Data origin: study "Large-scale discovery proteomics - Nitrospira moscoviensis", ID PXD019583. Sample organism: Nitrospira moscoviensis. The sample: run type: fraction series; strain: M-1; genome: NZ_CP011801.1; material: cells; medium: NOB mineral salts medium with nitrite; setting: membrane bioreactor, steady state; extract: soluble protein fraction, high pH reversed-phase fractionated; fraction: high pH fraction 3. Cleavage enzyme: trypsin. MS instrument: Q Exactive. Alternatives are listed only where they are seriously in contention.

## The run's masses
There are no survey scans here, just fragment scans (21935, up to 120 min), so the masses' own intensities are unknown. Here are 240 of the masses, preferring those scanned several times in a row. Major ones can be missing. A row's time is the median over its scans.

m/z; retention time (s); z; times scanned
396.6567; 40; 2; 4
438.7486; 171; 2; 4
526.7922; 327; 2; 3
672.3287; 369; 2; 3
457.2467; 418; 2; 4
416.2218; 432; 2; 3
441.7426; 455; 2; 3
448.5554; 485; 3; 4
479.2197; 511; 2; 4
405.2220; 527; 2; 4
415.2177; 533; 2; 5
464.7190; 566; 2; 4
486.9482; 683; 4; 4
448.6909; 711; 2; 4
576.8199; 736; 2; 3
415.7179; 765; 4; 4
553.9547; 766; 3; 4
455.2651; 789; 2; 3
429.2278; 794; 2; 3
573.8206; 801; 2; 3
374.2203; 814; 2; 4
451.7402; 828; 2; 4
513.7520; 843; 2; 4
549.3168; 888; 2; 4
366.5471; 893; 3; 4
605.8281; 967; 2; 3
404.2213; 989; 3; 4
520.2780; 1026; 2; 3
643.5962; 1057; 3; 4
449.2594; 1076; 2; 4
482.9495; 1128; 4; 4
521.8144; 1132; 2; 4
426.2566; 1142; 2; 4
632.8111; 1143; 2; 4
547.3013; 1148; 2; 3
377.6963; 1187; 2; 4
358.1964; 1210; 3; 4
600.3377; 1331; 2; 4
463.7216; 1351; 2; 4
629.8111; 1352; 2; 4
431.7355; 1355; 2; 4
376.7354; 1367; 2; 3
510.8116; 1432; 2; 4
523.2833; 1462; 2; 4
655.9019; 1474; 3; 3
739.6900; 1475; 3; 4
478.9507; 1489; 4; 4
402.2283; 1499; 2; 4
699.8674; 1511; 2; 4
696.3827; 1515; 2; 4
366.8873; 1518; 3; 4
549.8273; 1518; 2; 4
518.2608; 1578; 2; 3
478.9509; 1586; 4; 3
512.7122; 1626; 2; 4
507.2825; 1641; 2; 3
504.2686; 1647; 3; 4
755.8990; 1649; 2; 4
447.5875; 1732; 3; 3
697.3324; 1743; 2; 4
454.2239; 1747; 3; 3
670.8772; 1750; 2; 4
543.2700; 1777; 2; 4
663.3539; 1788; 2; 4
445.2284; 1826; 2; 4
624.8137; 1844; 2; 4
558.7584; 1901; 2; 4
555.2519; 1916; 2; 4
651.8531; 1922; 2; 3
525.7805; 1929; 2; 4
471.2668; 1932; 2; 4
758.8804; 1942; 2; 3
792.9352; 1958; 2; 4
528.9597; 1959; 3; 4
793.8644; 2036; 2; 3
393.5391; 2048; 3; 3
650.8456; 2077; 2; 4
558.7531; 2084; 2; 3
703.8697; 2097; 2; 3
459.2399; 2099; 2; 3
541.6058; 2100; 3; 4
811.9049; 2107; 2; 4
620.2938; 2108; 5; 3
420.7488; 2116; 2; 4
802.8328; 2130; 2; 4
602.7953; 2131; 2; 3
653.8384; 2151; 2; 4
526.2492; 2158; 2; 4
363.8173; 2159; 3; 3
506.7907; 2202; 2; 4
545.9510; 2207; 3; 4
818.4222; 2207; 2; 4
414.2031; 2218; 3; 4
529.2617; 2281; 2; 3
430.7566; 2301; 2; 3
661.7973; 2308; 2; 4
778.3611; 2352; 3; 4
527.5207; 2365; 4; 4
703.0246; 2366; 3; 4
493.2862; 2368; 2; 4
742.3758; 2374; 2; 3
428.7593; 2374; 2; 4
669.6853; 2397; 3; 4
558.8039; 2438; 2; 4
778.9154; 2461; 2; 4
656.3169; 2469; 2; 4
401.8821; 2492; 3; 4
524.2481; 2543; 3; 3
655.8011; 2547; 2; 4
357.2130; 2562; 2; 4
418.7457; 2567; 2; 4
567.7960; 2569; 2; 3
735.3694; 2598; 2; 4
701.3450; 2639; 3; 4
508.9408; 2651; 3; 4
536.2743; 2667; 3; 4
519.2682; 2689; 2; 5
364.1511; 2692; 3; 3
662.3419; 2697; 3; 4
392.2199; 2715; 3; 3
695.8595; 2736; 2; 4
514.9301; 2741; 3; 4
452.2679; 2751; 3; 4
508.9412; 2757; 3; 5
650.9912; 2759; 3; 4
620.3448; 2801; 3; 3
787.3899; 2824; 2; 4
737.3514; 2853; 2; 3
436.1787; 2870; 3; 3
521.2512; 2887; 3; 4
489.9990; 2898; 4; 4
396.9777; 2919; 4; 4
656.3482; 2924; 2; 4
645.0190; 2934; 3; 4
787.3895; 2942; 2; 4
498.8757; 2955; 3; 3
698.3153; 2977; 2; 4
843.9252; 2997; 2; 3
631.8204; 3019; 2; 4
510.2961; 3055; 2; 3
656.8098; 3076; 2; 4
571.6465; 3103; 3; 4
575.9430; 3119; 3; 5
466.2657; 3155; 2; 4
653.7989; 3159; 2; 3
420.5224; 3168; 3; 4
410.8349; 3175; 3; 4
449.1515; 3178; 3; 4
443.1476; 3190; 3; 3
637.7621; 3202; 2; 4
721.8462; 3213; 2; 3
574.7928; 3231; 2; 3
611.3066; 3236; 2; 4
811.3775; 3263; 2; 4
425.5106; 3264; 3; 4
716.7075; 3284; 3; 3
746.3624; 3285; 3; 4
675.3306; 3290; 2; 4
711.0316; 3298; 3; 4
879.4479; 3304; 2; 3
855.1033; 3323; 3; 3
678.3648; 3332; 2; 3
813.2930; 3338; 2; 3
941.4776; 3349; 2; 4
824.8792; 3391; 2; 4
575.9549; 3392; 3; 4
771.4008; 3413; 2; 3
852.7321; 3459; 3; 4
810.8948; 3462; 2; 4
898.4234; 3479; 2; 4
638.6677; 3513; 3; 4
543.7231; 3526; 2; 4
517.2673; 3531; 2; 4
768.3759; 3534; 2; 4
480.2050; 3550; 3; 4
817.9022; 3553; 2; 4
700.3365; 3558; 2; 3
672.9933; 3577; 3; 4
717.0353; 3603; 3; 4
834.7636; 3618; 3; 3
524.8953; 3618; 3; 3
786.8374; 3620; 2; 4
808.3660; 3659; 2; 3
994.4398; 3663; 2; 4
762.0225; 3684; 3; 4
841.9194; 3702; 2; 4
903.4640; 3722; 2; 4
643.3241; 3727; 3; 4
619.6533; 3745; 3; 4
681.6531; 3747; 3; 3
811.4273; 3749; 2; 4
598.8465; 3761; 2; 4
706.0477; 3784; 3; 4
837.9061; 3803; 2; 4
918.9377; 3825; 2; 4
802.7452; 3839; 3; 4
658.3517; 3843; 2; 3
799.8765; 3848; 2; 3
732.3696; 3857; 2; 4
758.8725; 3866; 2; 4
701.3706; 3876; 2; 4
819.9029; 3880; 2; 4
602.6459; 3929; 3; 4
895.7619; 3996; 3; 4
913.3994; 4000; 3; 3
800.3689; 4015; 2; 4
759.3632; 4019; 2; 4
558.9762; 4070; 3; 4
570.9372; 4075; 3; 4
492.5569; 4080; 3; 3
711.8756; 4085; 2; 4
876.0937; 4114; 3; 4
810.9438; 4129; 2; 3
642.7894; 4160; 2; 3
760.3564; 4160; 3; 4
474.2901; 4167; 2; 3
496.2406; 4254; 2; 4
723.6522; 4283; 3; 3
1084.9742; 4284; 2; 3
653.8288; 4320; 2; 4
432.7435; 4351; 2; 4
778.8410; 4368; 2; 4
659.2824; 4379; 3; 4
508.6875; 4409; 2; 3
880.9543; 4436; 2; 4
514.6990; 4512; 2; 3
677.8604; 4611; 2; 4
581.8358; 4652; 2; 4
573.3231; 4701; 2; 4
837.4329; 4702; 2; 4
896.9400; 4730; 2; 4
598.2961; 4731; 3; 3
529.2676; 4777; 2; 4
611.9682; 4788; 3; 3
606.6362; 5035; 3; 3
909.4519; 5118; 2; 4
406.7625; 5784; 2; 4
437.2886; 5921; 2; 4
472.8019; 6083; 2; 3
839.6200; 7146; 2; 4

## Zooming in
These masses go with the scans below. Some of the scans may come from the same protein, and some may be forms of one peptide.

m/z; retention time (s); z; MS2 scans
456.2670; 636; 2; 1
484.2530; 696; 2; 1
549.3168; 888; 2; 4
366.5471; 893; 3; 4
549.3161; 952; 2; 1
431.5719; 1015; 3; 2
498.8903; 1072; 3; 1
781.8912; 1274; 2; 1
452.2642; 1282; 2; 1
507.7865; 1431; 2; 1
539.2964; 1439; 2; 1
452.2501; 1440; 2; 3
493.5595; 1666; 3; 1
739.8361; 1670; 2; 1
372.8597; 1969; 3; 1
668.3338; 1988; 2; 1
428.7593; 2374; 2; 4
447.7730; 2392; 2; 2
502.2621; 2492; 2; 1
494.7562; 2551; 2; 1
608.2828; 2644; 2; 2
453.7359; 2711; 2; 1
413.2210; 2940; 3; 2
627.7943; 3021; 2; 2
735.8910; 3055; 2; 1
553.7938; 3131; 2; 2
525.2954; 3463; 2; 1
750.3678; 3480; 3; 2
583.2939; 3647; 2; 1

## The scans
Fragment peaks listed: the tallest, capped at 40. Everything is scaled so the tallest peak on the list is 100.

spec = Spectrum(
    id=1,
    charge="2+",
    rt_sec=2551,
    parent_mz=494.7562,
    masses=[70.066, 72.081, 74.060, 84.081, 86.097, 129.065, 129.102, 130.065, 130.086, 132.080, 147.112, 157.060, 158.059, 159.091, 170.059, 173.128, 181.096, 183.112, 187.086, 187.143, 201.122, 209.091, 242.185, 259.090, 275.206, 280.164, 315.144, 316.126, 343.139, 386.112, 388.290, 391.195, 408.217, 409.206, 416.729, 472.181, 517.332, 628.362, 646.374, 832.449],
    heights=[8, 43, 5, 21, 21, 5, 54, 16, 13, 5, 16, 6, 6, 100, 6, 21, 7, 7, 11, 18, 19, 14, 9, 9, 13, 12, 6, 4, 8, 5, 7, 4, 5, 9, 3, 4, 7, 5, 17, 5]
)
Assigned peaks:
m/z 147.112: y1
m/z 275.206: y2
m/z 388.290: y3
m/z 517.332: y4
m/z 646.374: y5
m/z 832.449: y6
m/z 416.729: y6 2+
m/z 157.060: b2
m/z 343.139: b3
m/z 472.181: b4
m/z 129.102: y1-H2O
m/z 130.086: y1-NH3
m/z 628.362: y5-H2O
m/z 408.217: y6-NH3 2+
m/z 129.065: a2
m/z 315.144: a3
m/z 242.185: internal-LK
m/z 259.090: internal-EE
m/z 316.126: internal-WE
m/z 84.081: imm. K-NH3
m/z 86.097: imm. L/I
m/z 159.091: imm. W
Likeliest peptide: [+27.9949]-GAWEELKK
Chance of being right: 85%
Alternatives: something else, 15%

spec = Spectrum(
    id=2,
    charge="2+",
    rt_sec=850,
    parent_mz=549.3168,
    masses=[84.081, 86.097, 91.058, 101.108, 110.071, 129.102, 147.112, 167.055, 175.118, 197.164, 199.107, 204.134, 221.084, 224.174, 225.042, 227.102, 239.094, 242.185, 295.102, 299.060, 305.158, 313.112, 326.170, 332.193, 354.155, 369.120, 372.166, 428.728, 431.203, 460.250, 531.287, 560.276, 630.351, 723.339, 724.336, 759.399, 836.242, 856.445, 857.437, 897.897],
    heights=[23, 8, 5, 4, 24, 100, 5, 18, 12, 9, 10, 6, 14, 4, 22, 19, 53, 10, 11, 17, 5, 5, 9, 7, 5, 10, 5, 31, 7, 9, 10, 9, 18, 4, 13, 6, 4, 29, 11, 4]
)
Assigned peaks:
m/z 147.112: y1
m/z 204.134: y2
m/z 332.193: y3
m/z 460.250: y5
m/z 531.287: y6
m/z 630.351: y7
m/z 759.399: y8
m/z 856.445: y9
m/z 428.728: y9 2+
m/z 242.185: b2
m/z 129.102: y1-H2O
m/z 224.174: b2-H2O
m/z 101.108: a1
m/z 326.170: internal-PEV
m/z 84.081: imm. K-NH3
m/z 86.097: imm. L/I
Likeliest peptide: KLPEVAGAQGK
Chance of being right: 99%

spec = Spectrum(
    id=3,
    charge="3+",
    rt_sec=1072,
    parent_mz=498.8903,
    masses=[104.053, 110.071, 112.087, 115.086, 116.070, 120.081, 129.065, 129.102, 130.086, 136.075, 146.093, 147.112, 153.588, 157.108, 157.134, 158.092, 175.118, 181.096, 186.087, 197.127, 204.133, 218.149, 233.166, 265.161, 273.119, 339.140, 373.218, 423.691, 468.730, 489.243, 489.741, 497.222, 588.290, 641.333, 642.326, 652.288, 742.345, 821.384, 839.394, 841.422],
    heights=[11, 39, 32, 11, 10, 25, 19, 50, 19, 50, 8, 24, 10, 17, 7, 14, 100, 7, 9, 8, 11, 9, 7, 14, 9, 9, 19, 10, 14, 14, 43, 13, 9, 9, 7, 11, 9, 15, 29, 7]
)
Assigned peaks:
m/z 147.112: y1
m/z 204.133: y2
m/z 652.288: y6
m/z 423.691: y8 2+
m/z 497.222: y9 2+
m/z 129.065: b2
m/z 129.102: y1-H2O
m/z 130.086: y1-NH3
m/z 273.119: internal-GQS
m/z 104.053: imm. M
m/z 110.071: imm. H
m/z 120.081: imm. F
Likeliest peptide: AGQSSAFGHVDSM[+15.9949]GK
Chance of being right: 90%

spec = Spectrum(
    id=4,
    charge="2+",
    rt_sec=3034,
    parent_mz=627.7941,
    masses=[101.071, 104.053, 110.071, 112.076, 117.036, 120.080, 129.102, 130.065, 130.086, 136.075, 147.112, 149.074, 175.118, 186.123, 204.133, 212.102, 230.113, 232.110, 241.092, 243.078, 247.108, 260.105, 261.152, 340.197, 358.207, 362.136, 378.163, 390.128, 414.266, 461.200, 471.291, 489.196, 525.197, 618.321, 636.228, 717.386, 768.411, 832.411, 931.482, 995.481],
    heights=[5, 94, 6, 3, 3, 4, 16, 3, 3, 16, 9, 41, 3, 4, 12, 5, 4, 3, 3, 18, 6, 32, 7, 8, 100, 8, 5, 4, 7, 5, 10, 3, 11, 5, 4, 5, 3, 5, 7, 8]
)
Assigned peaks:
m/z 147.112: y1
m/z 204.133: y2
m/z 261.152: y3
m/z 358.207: y4
m/z 471.291: y5
m/z 618.321: y6
m/z 717.386: y7
m/z 832.411: y8
m/z 995.481: y9
m/z 260.105: b2
m/z 129.102: y1-H2O
m/z 130.086: y1-NH3
m/z 186.123: y2-H2O
m/z 340.197: y4-H2O
m/z 931.482: y9-CH4SO
m/z 243.078: b2-NH3
m/z 232.110: a2
m/z 212.102: internal-PGG
m/z 247.108: internal-VM[+15.9949]
m/z 362.136: internal-DVM[+15.9949]
m/z 378.163: internal-YDV
m/z 525.197: internal-YDVM[+15.9949]
m/z 101.071: imm. Q
m/z 104.053: imm. M
m/z 136.075: imm. Y
Likeliest peptide: MQYDVM[+15.9949]IPGGK
Chance of being right: 99%

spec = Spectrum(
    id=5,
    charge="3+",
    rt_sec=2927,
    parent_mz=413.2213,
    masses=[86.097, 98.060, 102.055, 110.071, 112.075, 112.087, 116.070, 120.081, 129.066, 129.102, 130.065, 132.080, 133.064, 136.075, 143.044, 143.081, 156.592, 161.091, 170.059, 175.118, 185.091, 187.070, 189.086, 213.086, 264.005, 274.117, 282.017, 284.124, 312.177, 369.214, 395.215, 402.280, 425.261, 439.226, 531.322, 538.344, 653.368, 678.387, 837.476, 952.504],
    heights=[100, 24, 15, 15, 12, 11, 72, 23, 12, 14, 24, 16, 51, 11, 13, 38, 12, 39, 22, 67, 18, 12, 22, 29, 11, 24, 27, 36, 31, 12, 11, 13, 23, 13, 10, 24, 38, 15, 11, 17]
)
Assigned peaks:
m/z 175.118: y1
m/z 312.177: y2
m/z 156.592: y2 2+
m/z 425.261: y3
m/z 538.344: y4
m/z 653.368: y5
m/z 189.086: b2
m/z 161.091: a2
m/z 284.124: internal-PDA
m/z 86.097: imm. L/I
m/z 110.071: imm. H
m/z 112.087: imm. R-NH3
Likeliest peptide: STPDAIDLLHR
Chance of being right: 99%

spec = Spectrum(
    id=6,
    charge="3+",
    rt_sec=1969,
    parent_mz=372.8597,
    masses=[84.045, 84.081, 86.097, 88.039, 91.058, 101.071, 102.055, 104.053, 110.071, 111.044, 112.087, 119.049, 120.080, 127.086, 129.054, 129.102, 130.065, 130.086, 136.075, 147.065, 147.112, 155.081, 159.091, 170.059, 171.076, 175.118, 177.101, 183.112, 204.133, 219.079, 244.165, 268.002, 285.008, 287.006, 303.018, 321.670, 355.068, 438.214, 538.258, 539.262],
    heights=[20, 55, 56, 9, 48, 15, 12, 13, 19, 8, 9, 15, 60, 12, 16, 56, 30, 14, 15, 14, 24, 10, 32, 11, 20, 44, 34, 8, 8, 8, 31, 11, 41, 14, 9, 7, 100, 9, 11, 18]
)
Assigned peaks:
m/z 147.112: y1
m/z 244.165: y2
m/z 129.102: y1-H2O
m/z 130.086: y1-NH3
m/z 171.076: b3-H2O 2+
m/z 84.081: imm. K-NH3
m/z 86.097: imm. L/I
m/z 88.039: imm. D
m/z 159.091: imm. W
Likeliest peptide: KDDGAWSIPK
Chance of being right: 45%
Alternatives: something else, 55%

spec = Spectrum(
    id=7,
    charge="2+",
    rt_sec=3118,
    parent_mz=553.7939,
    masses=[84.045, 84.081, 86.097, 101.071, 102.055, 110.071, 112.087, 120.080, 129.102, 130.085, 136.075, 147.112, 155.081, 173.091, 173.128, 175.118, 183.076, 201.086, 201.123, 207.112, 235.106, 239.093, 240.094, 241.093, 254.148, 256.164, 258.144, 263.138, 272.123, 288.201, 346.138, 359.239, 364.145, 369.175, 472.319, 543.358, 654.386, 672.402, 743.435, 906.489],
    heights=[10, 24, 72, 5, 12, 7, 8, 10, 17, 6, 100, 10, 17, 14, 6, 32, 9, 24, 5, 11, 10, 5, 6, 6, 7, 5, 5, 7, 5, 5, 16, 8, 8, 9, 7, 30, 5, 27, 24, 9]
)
Assigned peaks:
m/z 175.118: y1
m/z 288.201: y2
m/z 359.239: y3
m/z 472.319: y4
m/z 543.358: y5
m/z 672.402: y6
m/z 743.435: y7
m/z 906.489: y8
m/z 201.086: b2
m/z 364.145: b3
m/z 654.386: y6-H2O
m/z 183.076: b2-H2O
m/z 346.138: b3-H2O
m/z 102.055: a1
m/z 173.091: a2
m/z 207.112: internal-AY-CO
m/z 235.106: internal-AY
m/z 256.164: internal-ALA
m/z 272.123: internal-AEA
m/z 84.045: imm. E-H2O
m/z 86.097: imm. L/I
m/z 112.087: imm. R-NH3
m/z 136.075: imm. Y
Likeliest peptide: EAYAEALALR
Chance of being right: 99%

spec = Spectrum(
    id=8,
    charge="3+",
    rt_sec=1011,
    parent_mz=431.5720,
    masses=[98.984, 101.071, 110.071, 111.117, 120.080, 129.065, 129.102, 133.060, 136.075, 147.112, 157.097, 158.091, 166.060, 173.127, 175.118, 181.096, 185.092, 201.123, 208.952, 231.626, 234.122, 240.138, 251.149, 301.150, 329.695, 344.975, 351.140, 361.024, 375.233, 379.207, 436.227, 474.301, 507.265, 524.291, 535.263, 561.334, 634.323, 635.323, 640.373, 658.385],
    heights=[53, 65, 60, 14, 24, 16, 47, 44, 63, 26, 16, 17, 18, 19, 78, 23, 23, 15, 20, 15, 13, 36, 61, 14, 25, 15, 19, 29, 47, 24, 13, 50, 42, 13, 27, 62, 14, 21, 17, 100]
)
Assigned peaks:
m/z 175.118: y1
m/z 375.233: y3
m/z 474.301: y4
m/z 561.334: y5
m/z 658.385: y6
m/z 329.695: y6 2+
m/z 251.149: b2
m/z 379.207: b3
m/z 436.227: b4
m/z 507.265: b5
m/z 635.323: b6
m/z 158.091: y1-NH3
m/z 640.373: y6-H2O
m/z 129.065: internal-GA
m/z 157.097: internal-PS-CO
m/z 173.127: internal-VT-CO
m/z 185.092: internal-PS
m/z 201.123: internal-VT
m/z 101.071: imm. Q
m/z 110.071: imm. H
Likeliest peptide: LHQGAQPSVTVR
Chance of being right: 99%

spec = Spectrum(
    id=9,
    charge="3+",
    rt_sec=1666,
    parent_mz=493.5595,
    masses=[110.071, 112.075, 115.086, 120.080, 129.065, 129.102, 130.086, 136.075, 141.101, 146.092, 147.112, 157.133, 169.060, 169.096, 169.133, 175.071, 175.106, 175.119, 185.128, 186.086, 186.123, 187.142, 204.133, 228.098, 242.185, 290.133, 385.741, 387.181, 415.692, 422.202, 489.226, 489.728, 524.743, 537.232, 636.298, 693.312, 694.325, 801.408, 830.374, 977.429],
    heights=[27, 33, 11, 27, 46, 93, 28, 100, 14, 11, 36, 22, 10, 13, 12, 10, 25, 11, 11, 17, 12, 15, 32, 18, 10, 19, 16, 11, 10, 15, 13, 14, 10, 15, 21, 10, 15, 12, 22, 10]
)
Relative to scan 3, this peptide measures about 15.99 Da lighter. Shared peaks include scan 3's b2, y1 and y2. Moved by the same mass, divided by the ion's charge: that scan's y6 to 636.298, y8 2+ to 415.692, y9 2+ to 489.226.
Assigned peaks:
m/z 147.112: y1
m/z 204.133: y2
m/z 422.202: y4
m/z 537.232: y5
m/z 636.298: y6
m/z 387.181: y7 2+
m/z 830.374: y8
m/z 415.692: y8 2+
m/z 977.429: y9
m/z 489.226: y9 2+
m/z 524.743: y10 2+
m/z 129.065: b2
m/z 129.102: y1-H2O
m/z 130.086: y1-NH3
m/z 186.123: y2-H2O
m/z 110.071: imm. H
m/z 120.080: imm. F
m/z 489.728: y9 2+ isotope
Likeliest peptide: AGQSSAFGHVDSMGK
Chance of being right: 99%

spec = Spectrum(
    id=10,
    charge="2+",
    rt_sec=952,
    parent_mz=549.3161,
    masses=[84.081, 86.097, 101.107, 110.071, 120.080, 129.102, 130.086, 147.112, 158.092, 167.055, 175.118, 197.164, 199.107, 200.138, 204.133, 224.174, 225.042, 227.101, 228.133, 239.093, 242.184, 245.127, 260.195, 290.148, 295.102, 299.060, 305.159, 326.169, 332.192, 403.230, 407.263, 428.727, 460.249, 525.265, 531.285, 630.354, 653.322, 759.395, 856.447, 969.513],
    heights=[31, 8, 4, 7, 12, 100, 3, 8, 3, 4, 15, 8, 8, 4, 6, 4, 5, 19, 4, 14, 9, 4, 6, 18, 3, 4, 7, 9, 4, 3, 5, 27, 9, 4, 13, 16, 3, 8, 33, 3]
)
The same precursor as scan 2, but 2 min later. Recurring here: scan 2's y2, y3, y5, y6, y7, y8, y9 and y9 2+.
Assigned peaks:
m/z 147.112: y1
m/z 204.133: y2
m/z 332.192: y3
m/z 403.230: y4
m/z 460.249: y5
m/z 531.285: y6
m/z 630.354: y7
m/z 759.395: y8
m/z 856.447: y9
m/z 428.727: y9 2+
m/z 242.184: b2
m/z 129.102: y1-H2O
m/z 130.086: y1-NH3
m/z 224.174: b2-H2O
m/z 101.107: a1
m/z 228.133: internal-VAG
m/z 326.169: internal-PEV
m/z 525.265: internal-PEVAGA
m/z 84.081: imm. K-NH3
m/z 86.097: imm. L/I
Likeliest peptide: KLPEVAGAQGK
Chance of being right: 99%

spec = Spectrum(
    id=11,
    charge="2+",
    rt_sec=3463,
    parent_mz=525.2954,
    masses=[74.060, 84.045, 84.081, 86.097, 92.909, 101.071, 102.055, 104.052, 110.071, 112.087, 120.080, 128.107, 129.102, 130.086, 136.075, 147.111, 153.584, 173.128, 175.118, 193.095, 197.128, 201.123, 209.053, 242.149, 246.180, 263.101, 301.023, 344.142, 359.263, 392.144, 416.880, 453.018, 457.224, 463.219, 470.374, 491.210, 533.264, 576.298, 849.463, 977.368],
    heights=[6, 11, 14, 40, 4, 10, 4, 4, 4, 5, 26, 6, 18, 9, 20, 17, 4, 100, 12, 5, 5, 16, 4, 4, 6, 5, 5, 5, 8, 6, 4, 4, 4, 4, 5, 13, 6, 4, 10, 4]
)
Assigned peaks:
m/z 147.111: y1
m/z 246.180: y2
m/z 359.263: y3
m/z 849.463: y7
m/z 201.123: b2
m/z 463.219: b4
m/z 129.102: y1-H2O
m/z 130.086: y1-NH3
m/z 74.060: a1
m/z 173.128: a2
m/z 263.101: internal-FD
m/z 344.142: internal-DEV
m/z 392.144: internal-FDE
m/z 457.224: internal-DEVI
m/z 491.210: internal-VFDE
m/z 84.045: imm. E-H2O
m/z 84.081: imm. K-NH3
m/z 86.097: imm. L/I
m/z 102.055: imm. E
m/z 120.080: imm. F
Likeliest peptide: TVFDEVIVK
Chance of being right: 99%

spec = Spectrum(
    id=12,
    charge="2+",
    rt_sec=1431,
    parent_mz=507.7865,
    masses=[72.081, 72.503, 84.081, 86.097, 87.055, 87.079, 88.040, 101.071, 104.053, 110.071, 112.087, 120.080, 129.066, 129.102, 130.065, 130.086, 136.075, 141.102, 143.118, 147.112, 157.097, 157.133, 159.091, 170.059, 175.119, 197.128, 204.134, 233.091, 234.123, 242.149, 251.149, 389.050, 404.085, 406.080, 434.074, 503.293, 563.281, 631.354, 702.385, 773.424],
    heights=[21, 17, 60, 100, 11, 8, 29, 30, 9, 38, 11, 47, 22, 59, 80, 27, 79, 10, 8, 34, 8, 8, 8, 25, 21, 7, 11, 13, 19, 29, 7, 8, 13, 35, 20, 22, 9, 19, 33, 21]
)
Assigned peaks:
m/z 175.119: y1
m/z 503.293: y5
m/z 631.354: y6
m/z 702.385: y7
m/z 773.424: y8
m/z 129.066: b2
m/z 242.149: b3
m/z 101.071: a2
m/z 86.097: imm. L/I
m/z 112.087: imm. R-NH3
Likeliest peptide: AGLAAQSGALR
Chance of being right: 99%

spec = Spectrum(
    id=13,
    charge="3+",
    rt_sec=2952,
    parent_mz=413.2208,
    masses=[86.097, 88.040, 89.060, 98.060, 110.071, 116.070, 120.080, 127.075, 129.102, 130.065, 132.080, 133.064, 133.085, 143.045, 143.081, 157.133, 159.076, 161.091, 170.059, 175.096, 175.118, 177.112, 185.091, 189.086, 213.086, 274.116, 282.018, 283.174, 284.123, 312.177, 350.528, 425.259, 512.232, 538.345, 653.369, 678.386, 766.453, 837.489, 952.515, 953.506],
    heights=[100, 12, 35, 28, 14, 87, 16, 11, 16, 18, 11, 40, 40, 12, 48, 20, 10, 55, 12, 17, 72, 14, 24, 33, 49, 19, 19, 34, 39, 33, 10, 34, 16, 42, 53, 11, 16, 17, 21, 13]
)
Same precursor as scan 5 and at about the same time. Shared peaks include scan 5's b2, y1, y2, y3, y4 and y5.
Assigned peaks:
m/z 175.118: y1
m/z 312.177: y2
m/z 425.259: y3
m/z 538.345: y4
m/z 653.369: y5
m/z 766.453: y6
m/z 837.489: y7
m/z 952.515: y8
m/z 350.528: y9 3+
m/z 189.086: b2
m/z 161.091: a2
m/z 185.091: internal-PD-CO
m/z 213.086: internal-PD
m/z 284.123: internal-PDA
m/z 512.232: internal-PDAID
m/z 86.097: imm. L/I
m/z 88.040: imm. D
m/z 110.071: imm. H
Likeliest peptide: STPDAIDLLHR
Chance of being right: 99%

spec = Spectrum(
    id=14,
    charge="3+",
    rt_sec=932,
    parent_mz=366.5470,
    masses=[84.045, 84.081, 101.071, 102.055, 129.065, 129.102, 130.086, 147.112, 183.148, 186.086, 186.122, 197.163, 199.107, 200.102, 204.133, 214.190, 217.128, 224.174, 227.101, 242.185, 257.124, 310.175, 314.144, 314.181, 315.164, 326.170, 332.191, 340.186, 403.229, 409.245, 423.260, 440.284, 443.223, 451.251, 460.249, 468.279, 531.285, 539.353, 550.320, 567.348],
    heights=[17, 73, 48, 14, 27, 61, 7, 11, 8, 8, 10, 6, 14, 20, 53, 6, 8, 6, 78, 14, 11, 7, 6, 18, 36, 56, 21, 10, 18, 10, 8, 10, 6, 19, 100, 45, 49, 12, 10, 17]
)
Same neutral mass as scan 2, in a different charge state. Shared peaks include scan 2's b2, y1, y2, y3, y5 and y6.
Assigned peaks:
m/z 147.112: y1
m/z 204.133: y2
m/z 332.191: y3
m/z 403.229: y4
m/z 460.249: y5
m/z 531.285: y6
m/z 242.185: b2
m/z 468.279: b4
m/z 567.348: b5
m/z 129.102: y1-H2O
m/z 130.086: y1-NH3
m/z 186.122: y2-H2O
m/z 314.181: y3-H2O
m/z 315.164: y3-NH3
m/z 443.223: y5-NH3
m/z 224.174: b2-H2O
m/z 451.251: b4-NH3
m/z 550.320: b5-NH3
m/z 214.190: a2
m/z 440.284: a4
m/z 539.353: a5
m/z 129.065: internal-AG
m/z 186.086: internal-QG
m/z 199.107: internal-PE-CO
m/z 200.102: internal-AQ
m/z 227.101: internal-PE
m/z 257.124: internal-GAQ
m/z 314.144: internal-GAQG
m/z 326.170: internal-PEV
m/z 340.186: internal-LPE
m/z 84.045: imm. E-H2O
m/z 84.081: imm. K-NH3
m/z 101.071: imm. Q
m/z 102.055: imm. E
Likeliest peptide: KLPEVAGAQGK
Chance of being right: 99%

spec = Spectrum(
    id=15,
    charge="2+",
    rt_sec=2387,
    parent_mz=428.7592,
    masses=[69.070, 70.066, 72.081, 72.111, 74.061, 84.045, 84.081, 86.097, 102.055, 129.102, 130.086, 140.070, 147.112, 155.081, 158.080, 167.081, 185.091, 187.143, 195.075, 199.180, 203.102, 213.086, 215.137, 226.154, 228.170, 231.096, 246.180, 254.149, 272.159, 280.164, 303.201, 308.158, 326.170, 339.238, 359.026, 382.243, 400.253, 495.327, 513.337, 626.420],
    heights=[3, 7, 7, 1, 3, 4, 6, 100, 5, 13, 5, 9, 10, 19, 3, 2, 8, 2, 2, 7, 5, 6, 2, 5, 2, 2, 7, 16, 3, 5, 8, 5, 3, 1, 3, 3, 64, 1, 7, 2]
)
Assigned peaks:
m/z 147.112: y1
m/z 246.180: y2
m/z 303.201: y3
m/z 400.253: y4
m/z 513.337: y5
m/z 626.420: y6
m/z 231.096: b2
m/z 129.102: y1-H2O
m/z 130.086: y1-NH3
m/z 228.170: y2-H2O
m/z 382.243: y4-H2O
m/z 213.086: b2-H2O
m/z 326.170: b3-H2O
m/z 102.055: a1
m/z 203.102: a2
m/z 155.081: internal-PG
m/z 187.143: internal-TL-CO
m/z 215.137: internal-TL
m/z 254.149: internal-PGV
m/z 70.066: imm. P
m/z 72.081: imm. V
m/z 74.061: imm. T
m/z 84.045: imm. E-H2O
m/z 84.081: imm. K-NH3
m/z 86.097: imm. L/I
Likeliest peptide: ETLIPGVK
Chance of being right: 99%

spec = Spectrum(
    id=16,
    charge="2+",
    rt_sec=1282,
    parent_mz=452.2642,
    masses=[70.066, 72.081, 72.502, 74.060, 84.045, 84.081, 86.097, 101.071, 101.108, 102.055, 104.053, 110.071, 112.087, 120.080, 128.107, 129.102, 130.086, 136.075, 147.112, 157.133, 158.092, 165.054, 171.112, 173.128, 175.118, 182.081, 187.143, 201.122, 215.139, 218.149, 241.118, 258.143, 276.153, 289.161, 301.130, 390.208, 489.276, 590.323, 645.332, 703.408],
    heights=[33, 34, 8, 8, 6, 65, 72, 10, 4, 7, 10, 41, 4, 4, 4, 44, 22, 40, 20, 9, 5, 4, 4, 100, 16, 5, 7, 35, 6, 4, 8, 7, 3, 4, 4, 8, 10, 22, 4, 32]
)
Assigned peaks:
m/z 175.118: y1
m/z 289.161: y2
m/z 390.208: y3
m/z 489.276: y4
m/z 590.323: y5
m/z 703.408: y6
m/z 201.122: b2
m/z 158.092: y1-NH3
m/z 74.060: a1
m/z 173.128: a2
m/z 187.143: internal-LT-CO
m/z 215.139: internal-LT
m/z 72.081: imm. V
m/z 86.097: imm. L/I
m/z 112.087: imm. R-NH3
Likeliest peptide: TVLTVTNR
Chance of being right: 99%

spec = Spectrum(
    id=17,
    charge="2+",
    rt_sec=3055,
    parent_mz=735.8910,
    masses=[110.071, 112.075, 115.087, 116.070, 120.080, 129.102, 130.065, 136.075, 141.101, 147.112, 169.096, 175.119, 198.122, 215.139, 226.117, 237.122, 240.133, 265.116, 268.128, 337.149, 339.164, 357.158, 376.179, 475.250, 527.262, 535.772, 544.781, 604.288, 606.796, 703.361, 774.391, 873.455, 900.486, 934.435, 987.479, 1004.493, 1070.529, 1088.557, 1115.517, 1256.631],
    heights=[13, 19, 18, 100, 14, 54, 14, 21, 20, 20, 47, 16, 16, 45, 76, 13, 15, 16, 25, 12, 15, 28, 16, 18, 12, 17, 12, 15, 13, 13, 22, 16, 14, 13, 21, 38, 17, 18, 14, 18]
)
Assigned peaks:
m/z 116.070: y1
m/z 215.139: y2
m/z 1088.557: b10
m/z 544.781: b10 2+
m/z 535.772: b10-H2O 2+
Likeliest peptide: KTSLTNLNDTPAVP
Chance of being right: 60%
Alternatives: something else, 40%
Likely interfering peptide: IEPQMVAVEVNDK (2+), giving y1 147.112, y3 376.179, y4 475.250, y5 604.288, y6 703.361

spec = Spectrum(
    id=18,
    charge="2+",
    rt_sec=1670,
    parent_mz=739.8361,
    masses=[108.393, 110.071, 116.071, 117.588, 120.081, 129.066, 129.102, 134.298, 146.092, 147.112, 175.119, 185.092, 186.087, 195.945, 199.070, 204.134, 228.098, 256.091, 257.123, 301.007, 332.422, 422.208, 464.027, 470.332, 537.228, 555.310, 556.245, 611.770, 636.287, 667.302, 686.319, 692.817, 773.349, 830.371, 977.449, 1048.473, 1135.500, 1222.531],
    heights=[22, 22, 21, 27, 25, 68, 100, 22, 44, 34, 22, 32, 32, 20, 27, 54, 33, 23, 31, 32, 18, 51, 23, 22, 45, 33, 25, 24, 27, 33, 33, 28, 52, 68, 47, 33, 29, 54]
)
Same neutral mass as scan 9, at another charge and at about the same time. Shared peaks include scan 9's b2, y1, y2, y4, y5, y6, y8 and y9.
Assigned peaks:
m/z 147.112: y1
m/z 204.134: y2
m/z 422.208: y4
m/z 537.228: y5
m/z 636.287: y6
m/z 773.349: y7
m/z 830.371: y8
m/z 977.449: y9
m/z 1048.473: y10
m/z 1135.500: y11
m/z 1222.531: y12
m/z 611.770: y12 2+
m/z 129.066: b2
m/z 257.123: b3
m/z 129.102: y1-H2O
m/z 667.302: y13-NH3 2+
m/z 186.087: internal-GQ
m/z 110.071: imm. H
m/z 120.081: imm. F
Likeliest peptide: AGQSSAFGHVDSMGK
Chance of being right: 99%

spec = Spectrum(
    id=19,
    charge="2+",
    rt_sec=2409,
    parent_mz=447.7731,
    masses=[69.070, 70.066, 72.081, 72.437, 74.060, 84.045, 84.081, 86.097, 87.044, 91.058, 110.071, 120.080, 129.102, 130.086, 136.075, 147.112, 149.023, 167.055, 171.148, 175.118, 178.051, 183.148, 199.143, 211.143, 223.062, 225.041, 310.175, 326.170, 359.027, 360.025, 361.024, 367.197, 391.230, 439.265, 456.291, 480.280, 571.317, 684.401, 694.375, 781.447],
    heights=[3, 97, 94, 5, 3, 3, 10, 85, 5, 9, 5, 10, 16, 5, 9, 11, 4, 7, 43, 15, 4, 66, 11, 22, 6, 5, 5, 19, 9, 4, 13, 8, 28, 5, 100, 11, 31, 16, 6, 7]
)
Assigned peaks:
m/z 175.118: y1
m/z 456.291: y4
m/z 571.317: y5
m/z 684.401: y6
m/z 781.447: y7
m/z 391.230: y7 2+
m/z 211.143: b2
m/z 183.148: a2
m/z 326.170: internal-PID
m/z 70.066: imm. P
m/z 86.097: imm. L/I
Likeliest peptide: IPIDPAIR
Chance of being right: 99%

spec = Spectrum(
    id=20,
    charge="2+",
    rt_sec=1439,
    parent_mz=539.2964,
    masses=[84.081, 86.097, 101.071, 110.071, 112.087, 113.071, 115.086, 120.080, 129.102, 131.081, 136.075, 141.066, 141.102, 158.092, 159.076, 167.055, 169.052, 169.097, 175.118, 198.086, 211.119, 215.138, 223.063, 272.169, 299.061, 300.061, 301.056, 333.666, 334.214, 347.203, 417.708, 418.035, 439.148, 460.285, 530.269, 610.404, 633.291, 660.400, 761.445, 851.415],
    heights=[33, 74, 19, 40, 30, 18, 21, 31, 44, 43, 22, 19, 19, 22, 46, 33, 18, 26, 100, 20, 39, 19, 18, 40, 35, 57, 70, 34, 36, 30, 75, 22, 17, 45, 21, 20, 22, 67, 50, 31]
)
Assigned peaks:
m/z 175.118: y1
m/z 347.203: y3
m/z 460.285: y4
m/z 660.400: y6
m/z 761.445: y7
m/z 159.076: b2
m/z 158.092: y1-NH3
m/z 141.066: b2-H2O
m/z 198.086: b3-H2O
m/z 131.081: a2
m/z 86.097: imm. L/I
m/z 112.087: imm. R-NH3
Likeliest peptide: ASGTTSIIATR
Chance of being right: 99%

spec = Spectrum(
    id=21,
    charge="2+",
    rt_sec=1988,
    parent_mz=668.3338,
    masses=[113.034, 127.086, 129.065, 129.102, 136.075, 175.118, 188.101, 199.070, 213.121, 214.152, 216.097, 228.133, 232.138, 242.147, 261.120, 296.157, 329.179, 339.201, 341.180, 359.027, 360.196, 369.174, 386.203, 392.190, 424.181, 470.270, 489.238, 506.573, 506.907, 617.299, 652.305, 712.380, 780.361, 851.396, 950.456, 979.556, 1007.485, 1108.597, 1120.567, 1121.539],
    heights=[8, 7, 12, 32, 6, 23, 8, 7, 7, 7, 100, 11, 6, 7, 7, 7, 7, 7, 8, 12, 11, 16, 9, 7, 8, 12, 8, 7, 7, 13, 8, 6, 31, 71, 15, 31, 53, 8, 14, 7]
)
Assigned peaks:
m/z 175.118: y1
m/z 232.138: y2
m/z 360.196: y3
m/z 489.238: y4
m/z 617.299: y5
m/z 780.361: y6
m/z 851.396: y7
m/z 950.456: y8
m/z 1007.485: y9
m/z 1120.567: y10
m/z 216.097: b2
m/z 329.179: b3
m/z 386.203: b4
m/z 199.070: b2-NH3
m/z 369.174: b4-NH3
m/z 188.101: a2
m/z 228.133: internal-NL
m/z 136.075: imm. Y
Likeliest peptide: TNLGVAYQEQGR
Chance of being right: 99%

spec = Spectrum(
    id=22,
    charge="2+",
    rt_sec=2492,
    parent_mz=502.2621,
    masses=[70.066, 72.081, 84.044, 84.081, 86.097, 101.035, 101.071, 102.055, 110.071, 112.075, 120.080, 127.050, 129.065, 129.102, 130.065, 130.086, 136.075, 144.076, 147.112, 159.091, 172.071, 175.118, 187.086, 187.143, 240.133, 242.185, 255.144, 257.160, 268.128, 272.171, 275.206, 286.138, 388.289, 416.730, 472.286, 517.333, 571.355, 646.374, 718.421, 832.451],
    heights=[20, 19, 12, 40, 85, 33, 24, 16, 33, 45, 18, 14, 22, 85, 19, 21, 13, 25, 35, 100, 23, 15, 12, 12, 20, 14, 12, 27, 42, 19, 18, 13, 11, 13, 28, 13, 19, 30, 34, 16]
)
Compared with scan 1, this peptide measures about 15.01 Da heavier. The peaks in common include that scan's y1, y2, y3, y4, y5, y6 and y6 2+. Shifted by that mass: that scan's b2 to 172.071.
Assigned peaks:
m/z 147.112: y1
m/z 275.206: y2
m/z 388.289: y3
m/z 517.333: y4
m/z 646.374: y5
m/z 832.451: y6
m/z 416.730: y6 2+
m/z 101.035: b1
m/z 172.071: b2
m/z 129.102: y1-H2O
m/z 130.086: y1-NH3
m/z 144.076: a2
m/z 84.044: imm. E-H2O
m/z 84.081: imm. K-NH3
m/z 86.097: imm. L/I
m/z 102.055: imm. E
m/z 159.091: imm. W
Likeliest peptide: [+43.0058]-GAWEELKK
Chance of being right: 80%
Alternatives: something else, 20%

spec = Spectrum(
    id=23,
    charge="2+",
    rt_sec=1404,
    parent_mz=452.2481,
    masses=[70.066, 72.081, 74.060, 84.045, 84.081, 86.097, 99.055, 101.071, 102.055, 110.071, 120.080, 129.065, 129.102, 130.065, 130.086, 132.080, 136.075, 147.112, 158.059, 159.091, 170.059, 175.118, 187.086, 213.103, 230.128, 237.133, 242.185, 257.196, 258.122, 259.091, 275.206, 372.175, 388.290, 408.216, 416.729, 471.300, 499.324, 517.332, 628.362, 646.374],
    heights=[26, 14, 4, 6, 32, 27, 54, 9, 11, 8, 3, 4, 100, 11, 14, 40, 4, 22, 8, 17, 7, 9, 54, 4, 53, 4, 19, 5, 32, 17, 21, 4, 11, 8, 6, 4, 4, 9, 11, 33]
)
Against scan 1, the neutral mass is about 85.02 Da lighter. Shared peaks include that scan's y1, y2, y3, y4, y5 and y6 2+. Shifted by that mass: that scan's b3 to 258.122 (b2 here).
Assigned peaks:
m/z 147.112: y1
m/z 275.206: y2
m/z 388.290: y3
m/z 517.332: y4
m/z 646.374: y5
m/z 416.729: y6 2+
m/z 258.122: b2
m/z 129.102: y1-H2O
m/z 130.086: y1-NH3
m/z 257.196: y2-H2O
m/z 499.324: y4-H2O
m/z 628.362: y5-H2O
m/z 408.216: y6-NH3 2+
m/z 230.128: a2
m/z 372.175: internal-EEL
m/z 84.045: imm. E-H2O
m/z 84.081: imm. K-NH3
m/z 86.097: imm. L/I
m/z 102.055: imm. E
m/z 159.091: imm. W
Likeliest peptide: AWEELKK
Chance of being right: 99%

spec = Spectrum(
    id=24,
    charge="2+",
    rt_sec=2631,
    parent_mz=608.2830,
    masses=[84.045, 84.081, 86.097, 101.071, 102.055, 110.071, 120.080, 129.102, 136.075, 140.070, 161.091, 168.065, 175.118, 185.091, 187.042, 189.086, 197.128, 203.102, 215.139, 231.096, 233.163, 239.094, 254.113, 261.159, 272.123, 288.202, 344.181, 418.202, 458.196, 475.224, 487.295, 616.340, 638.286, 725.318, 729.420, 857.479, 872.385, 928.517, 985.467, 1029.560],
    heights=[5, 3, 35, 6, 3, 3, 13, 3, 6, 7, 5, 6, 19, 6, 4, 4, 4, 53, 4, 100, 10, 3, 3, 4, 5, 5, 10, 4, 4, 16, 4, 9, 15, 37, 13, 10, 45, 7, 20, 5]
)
Assigned peaks:
m/z 175.118: y1
m/z 418.202: y4
m/z 475.224: y5
m/z 638.286: y6
m/z 725.318: y7
m/z 872.385: y8
m/z 985.467: y9
m/z 231.096: b2
m/z 344.181: b3
m/z 458.196: y5-NH3
m/z 203.102: a2
m/z 233.163: internal-IF-CO
m/z 261.159: internal-IF
m/z 84.045: imm. E-H2O
m/z 86.097: imm. L/I
m/z 102.055: imm. E
m/z 120.080: imm. F
m/z 136.075: imm. Y
Likeliest peptide: TEIFSYGGGER
Chance of being right: 99%

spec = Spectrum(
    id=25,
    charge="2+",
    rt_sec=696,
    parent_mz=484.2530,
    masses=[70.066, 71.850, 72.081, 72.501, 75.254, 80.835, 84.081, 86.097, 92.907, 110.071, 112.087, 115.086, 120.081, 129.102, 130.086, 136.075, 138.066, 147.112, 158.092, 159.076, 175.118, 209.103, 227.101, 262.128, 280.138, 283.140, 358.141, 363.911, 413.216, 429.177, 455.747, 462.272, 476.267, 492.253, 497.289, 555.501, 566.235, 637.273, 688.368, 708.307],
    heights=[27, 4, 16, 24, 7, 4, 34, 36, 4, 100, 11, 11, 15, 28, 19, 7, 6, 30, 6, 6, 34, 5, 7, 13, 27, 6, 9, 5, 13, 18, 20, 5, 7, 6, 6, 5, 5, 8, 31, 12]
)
Assigned peaks:
m/z 147.112: y1
m/z 462.272: y4
m/z 688.368: y6
m/z 413.216: y7 2+
m/z 280.138: b3
m/z 637.273: b6
m/z 708.307: b7
m/z 129.102: y1-H2O
m/z 130.086: y1-NH3
m/z 262.128: b3-H2O
m/z 115.086: a2
m/z 209.103: internal-AH
m/z 227.101: internal-PE
m/z 358.141: internal-PEM
m/z 429.177: internal-PEMA
m/z 70.066: imm. P
m/z 84.081: imm. K-NH3
m/z 86.097: imm. L/I
m/z 110.071: imm. H
Likeliest peptide: AAHPEMAIK
Chance of being right: 99%

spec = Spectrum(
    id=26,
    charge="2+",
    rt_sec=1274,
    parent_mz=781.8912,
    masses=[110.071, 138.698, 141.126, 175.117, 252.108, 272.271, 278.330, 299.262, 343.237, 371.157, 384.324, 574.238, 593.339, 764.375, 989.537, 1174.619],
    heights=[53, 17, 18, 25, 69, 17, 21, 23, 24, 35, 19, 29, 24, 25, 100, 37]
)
Assigned peaks:
m/z 175.117: y1
m/z 593.339: y5
m/z 989.537: y9
m/z 1174.619: y11
m/z 252.108: b2
m/z 371.157: b3-H2O
m/z 110.071: imm. H
Likeliest peptide: HNHGQPVAEGVVYR
Chance of being right: 90%

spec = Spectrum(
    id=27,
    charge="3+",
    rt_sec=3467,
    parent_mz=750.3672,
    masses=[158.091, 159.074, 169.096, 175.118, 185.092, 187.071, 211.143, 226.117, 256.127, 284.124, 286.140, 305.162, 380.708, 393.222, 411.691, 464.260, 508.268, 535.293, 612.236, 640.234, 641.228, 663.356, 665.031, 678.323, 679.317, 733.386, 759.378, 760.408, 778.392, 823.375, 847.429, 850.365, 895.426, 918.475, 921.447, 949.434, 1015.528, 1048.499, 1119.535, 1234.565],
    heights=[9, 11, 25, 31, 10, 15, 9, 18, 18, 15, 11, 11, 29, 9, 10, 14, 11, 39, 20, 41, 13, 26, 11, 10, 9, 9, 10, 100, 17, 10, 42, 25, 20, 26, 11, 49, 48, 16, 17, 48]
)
Assigned peaks:
m/z 175.118: y1
m/z 393.222: y3
m/z 464.260: y4
m/z 535.293: y5
m/z 663.356: y6
m/z 760.408: y7
m/z 380.708: y7 2+
m/z 847.429: y8
m/z 918.475: y9
m/z 1015.528: y10
m/z 508.268: y10 2+
m/z 640.234: b7
m/z 850.365: b9
m/z 949.434: b10
m/z 1048.499: b11
m/z 1119.535: b12
m/z 1234.565: b13
m/z 158.091: y1-NH3
m/z 305.162: y2-NH3
m/z 612.236: a7
m/z 159.074: internal-TG
m/z 169.096: internal-PA
m/z 185.092: internal-SP
m/z 187.071: internal-AD
m/z 211.143: internal-PI
m/z 226.117: internal-PQ
m/z 256.127: internal-PAS
m/z 284.124: internal-ADP
m/z 286.140: internal-VAD
Likeliest peptide: DGGDTGHPIVVADPASPQAAAFR
Chance of being right: 99%

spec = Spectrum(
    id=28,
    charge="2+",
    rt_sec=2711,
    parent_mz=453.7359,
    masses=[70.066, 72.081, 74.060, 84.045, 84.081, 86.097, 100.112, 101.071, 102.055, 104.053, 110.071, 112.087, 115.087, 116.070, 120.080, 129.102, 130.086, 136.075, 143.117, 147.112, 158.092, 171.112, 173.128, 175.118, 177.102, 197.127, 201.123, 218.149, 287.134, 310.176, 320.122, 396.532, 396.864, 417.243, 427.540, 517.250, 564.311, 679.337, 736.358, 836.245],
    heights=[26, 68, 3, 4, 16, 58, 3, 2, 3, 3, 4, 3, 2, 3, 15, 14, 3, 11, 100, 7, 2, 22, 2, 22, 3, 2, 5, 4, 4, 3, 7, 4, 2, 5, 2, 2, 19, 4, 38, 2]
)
Assigned peaks:
m/z 175.118: y1
m/z 417.243: y3
m/z 564.311: y4
m/z 679.337: y5
m/z 736.358: y6
m/z 171.112: b2
m/z 158.092: y1-NH3
m/z 287.134: y2-NH3
m/z 143.117: a2
m/z 320.122: internal-GDF
m/z 72.081: imm. V
m/z 84.045: imm. E-H2O
m/z 86.097: imm. L/I
m/z 102.055: imm. E
m/z 112.087: imm. R-NH3
m/z 120.080: imm. F
Likeliest peptide: AVGDFLER
Chance of being right: 99%

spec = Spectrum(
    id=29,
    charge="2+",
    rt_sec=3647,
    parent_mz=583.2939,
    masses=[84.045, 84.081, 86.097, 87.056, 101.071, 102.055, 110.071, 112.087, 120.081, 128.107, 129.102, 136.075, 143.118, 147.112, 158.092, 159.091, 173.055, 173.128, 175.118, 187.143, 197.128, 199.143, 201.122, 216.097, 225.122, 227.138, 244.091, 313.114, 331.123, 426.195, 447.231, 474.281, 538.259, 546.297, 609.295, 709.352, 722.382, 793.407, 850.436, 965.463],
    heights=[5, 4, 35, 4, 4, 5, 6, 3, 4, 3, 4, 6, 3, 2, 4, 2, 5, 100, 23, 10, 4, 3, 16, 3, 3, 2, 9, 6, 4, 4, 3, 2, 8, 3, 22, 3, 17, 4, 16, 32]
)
Assigned peaks:
m/z 175.118: y1
m/z 538.259: y4
m/z 609.295: y5
m/z 722.382: y6
m/z 850.436: y8
m/z 965.463: y9
m/z 201.122: b2
m/z 158.092: y1-NH3
m/z 426.195: b5-H2O
m/z 173.128: a2
m/z 173.055: internal-DG
m/z 244.091: internal-DGA
m/z 84.045: imm. E-H2O
m/z 86.097: imm. L/I
m/z 102.055: imm. E
m/z 112.087: imm. R-NH3
m/z 120.081: imm. F
Likeliest peptide: SIDGAIASFER
Chance of being right: 99%

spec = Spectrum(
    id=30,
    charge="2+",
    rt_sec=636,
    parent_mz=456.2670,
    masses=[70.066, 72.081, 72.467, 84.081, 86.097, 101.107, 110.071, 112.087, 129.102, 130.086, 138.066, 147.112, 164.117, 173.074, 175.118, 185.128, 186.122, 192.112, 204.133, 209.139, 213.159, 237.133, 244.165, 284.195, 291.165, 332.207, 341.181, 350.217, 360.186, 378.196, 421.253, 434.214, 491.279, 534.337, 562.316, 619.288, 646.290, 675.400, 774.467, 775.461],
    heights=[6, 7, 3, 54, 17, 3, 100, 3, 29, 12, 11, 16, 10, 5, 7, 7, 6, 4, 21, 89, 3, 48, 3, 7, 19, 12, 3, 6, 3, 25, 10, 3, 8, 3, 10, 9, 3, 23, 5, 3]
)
Assigned peaks:
m/z 147.112: y1
m/z 204.133: y2
m/z 291.165: y3
m/z 378.196: y4
m/z 491.279: y5
m/z 562.316: y6
m/z 675.400: y7
m/z 774.467: y8
m/z 237.133: b2
m/z 350.217: b3
m/z 421.253: b4
m/z 534.337: b5
m/z 129.102: y1-H2O
m/z 130.086: y1-NH3
m/z 186.122: y2-H2O
m/z 360.186: y4-H2O
m/z 332.207: b3-H2O
m/z 209.139: a2
m/z 185.128: internal-IA
m/z 213.159: internal-VI
m/z 284.195: internal-VIA
m/z 72.081: imm. V
m/z 84.081: imm. K-NH3
m/z 86.097: imm. L/I
m/z 101.107: imm. K
m/z 110.071: imm. H
Likeliest peptide: HVIAISSGK
Chance of being right: 99%

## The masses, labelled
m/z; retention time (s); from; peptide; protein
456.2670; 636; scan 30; HVIAISSGK; mrp
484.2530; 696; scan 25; AAHPEMAIK; Uncharacterized protein (A0A0K2GK44)
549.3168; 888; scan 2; KLPEVAGAQGK; Uncharacterized protein (A0A0K2GIZ3)
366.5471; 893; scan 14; KLPEVAGAQGK; Uncharacterized protein (A0A0K2GIZ3)
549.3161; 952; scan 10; KLPEVAGAQGK; Uncharacterized protein (A0A0K2GIZ3)
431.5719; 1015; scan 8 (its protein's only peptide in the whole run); LHQGAQPSVTVR; rpsP (rests on one peptide)
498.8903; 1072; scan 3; AGQSSAFGHVDSM[+15.9949]GK; PKD/Chitinase domain-containing protein (A0A0K2GGH1)
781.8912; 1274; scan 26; HNHGQPVAEGVVYR; Uncharacterized protein (A0A0K2GFA2)
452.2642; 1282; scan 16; TVLTVTNR; PKD/Chitinase domain-containing protein (A0A0K2GGH1)
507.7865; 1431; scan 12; AGLAAQSGALR; HEAT repeat domain-containing protein (A0A0K2GAI1)
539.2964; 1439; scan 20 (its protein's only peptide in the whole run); ASGTTSIIATR; DUF5666 domain-containing protein (A0A0K2G9C1) (rests on one peptide)
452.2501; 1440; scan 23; AWEELKK; Uncharacterized protein (A0A0K2GIZ3)
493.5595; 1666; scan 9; AGQSSAFGHVDSMGK; PKD/Chitinase domain-containing protein (A0A0K2GGH1)
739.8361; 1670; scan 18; AGQSSAFGHVDSMGK; PKD/Chitinase domain-containing protein (A0A0K2GGH1)
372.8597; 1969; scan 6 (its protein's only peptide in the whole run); KDDGAWSIPK (only a guess); Phosphohydrolase (A0A0K2GBV8), if the peptide is right (rests on one peptide)
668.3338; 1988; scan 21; TNLGVAYQEQGR; Uncharacterized protein (A0A0K2GK44)
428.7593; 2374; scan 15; ETLIPGVK; mrp
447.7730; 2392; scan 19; IPIDPAIR; mrp
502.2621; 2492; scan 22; [+43.0058]-GAWEELKK (uncertain); Uncharacterized protein (A0A0K2GIZ3), if the peptide is right
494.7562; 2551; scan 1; [+27.9949]-GAWEELKK; Uncharacterized protein (A0A0K2GIZ3)
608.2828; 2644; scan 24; TEIFSYGGGER; mrp
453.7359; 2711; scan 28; AVGDFLER; thiE
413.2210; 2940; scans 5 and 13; STPDAIDLLHR; actP
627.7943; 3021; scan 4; MQYDVM[+15.9949]IPGGK; Uncharacterized protein (A0A0K2GIZ3)
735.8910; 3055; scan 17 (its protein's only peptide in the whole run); KTSLTNLNDTPAVP (uncertain); Lipoprotein (A0A0K2GJR0), if the peptide is right (rests on one peptide)
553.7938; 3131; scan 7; EAYAEALALR; thiE
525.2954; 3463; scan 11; TVFDEVIVK; PKD/Chitinase domain-containing protein (A0A0K2GGH1)
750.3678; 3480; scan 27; DGGDTGHPIVVADPASPQAAAFR; mrp
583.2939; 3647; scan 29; SIDGAIASFER; Uncharacterized protein (A0A0K2GFA2)

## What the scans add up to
- Scans 1, 2, 4, 10, 14 and 23: 4 peptides of Uncharacterized protein (NITMOv2_4475, A0A0K2GIZ3). These scans cover residues 92-99, 141-151 and 192-202 of its 218 residues. Scan 22 may belong here too.
- Scans 3, 9, 11, 16 and 18: 3 peptides of PKD/Chitinase domain-containing protein (NITMOv2_3663, A0A0K2GGH1). These scans cover residues 157-165, 188-202 and 253-260 of its 371 residues.
- Scans 7 and 28: 2 peptides of Thiamine-phosphate synthase (thiE, A0A0K2GC15). These scans cover residues 50-59 and 200-207 of its 213 residues.
- Scans 15, 19, 24, 27 and 30: 5 peptides of Iron-sulfur cluster carrier protein (mrp, A0A0K2GD16). These scans cover residues 16-32, 204-214 and 227-257 of its 290 residues.
- Scans 21 and 25: 2 peptides of Uncharacterized protein (NITMOv2_4861, A0A0K2GK44). These scans cover residues 143-151 and 168-179 of its 351 residues.
- Scans 26 and 29: 2 peptides of Uncharacterized protein (NITMOv2_3243, A0A0K2GFA2). These scans cover residues 210-220 and 260-273 of its 565 residues.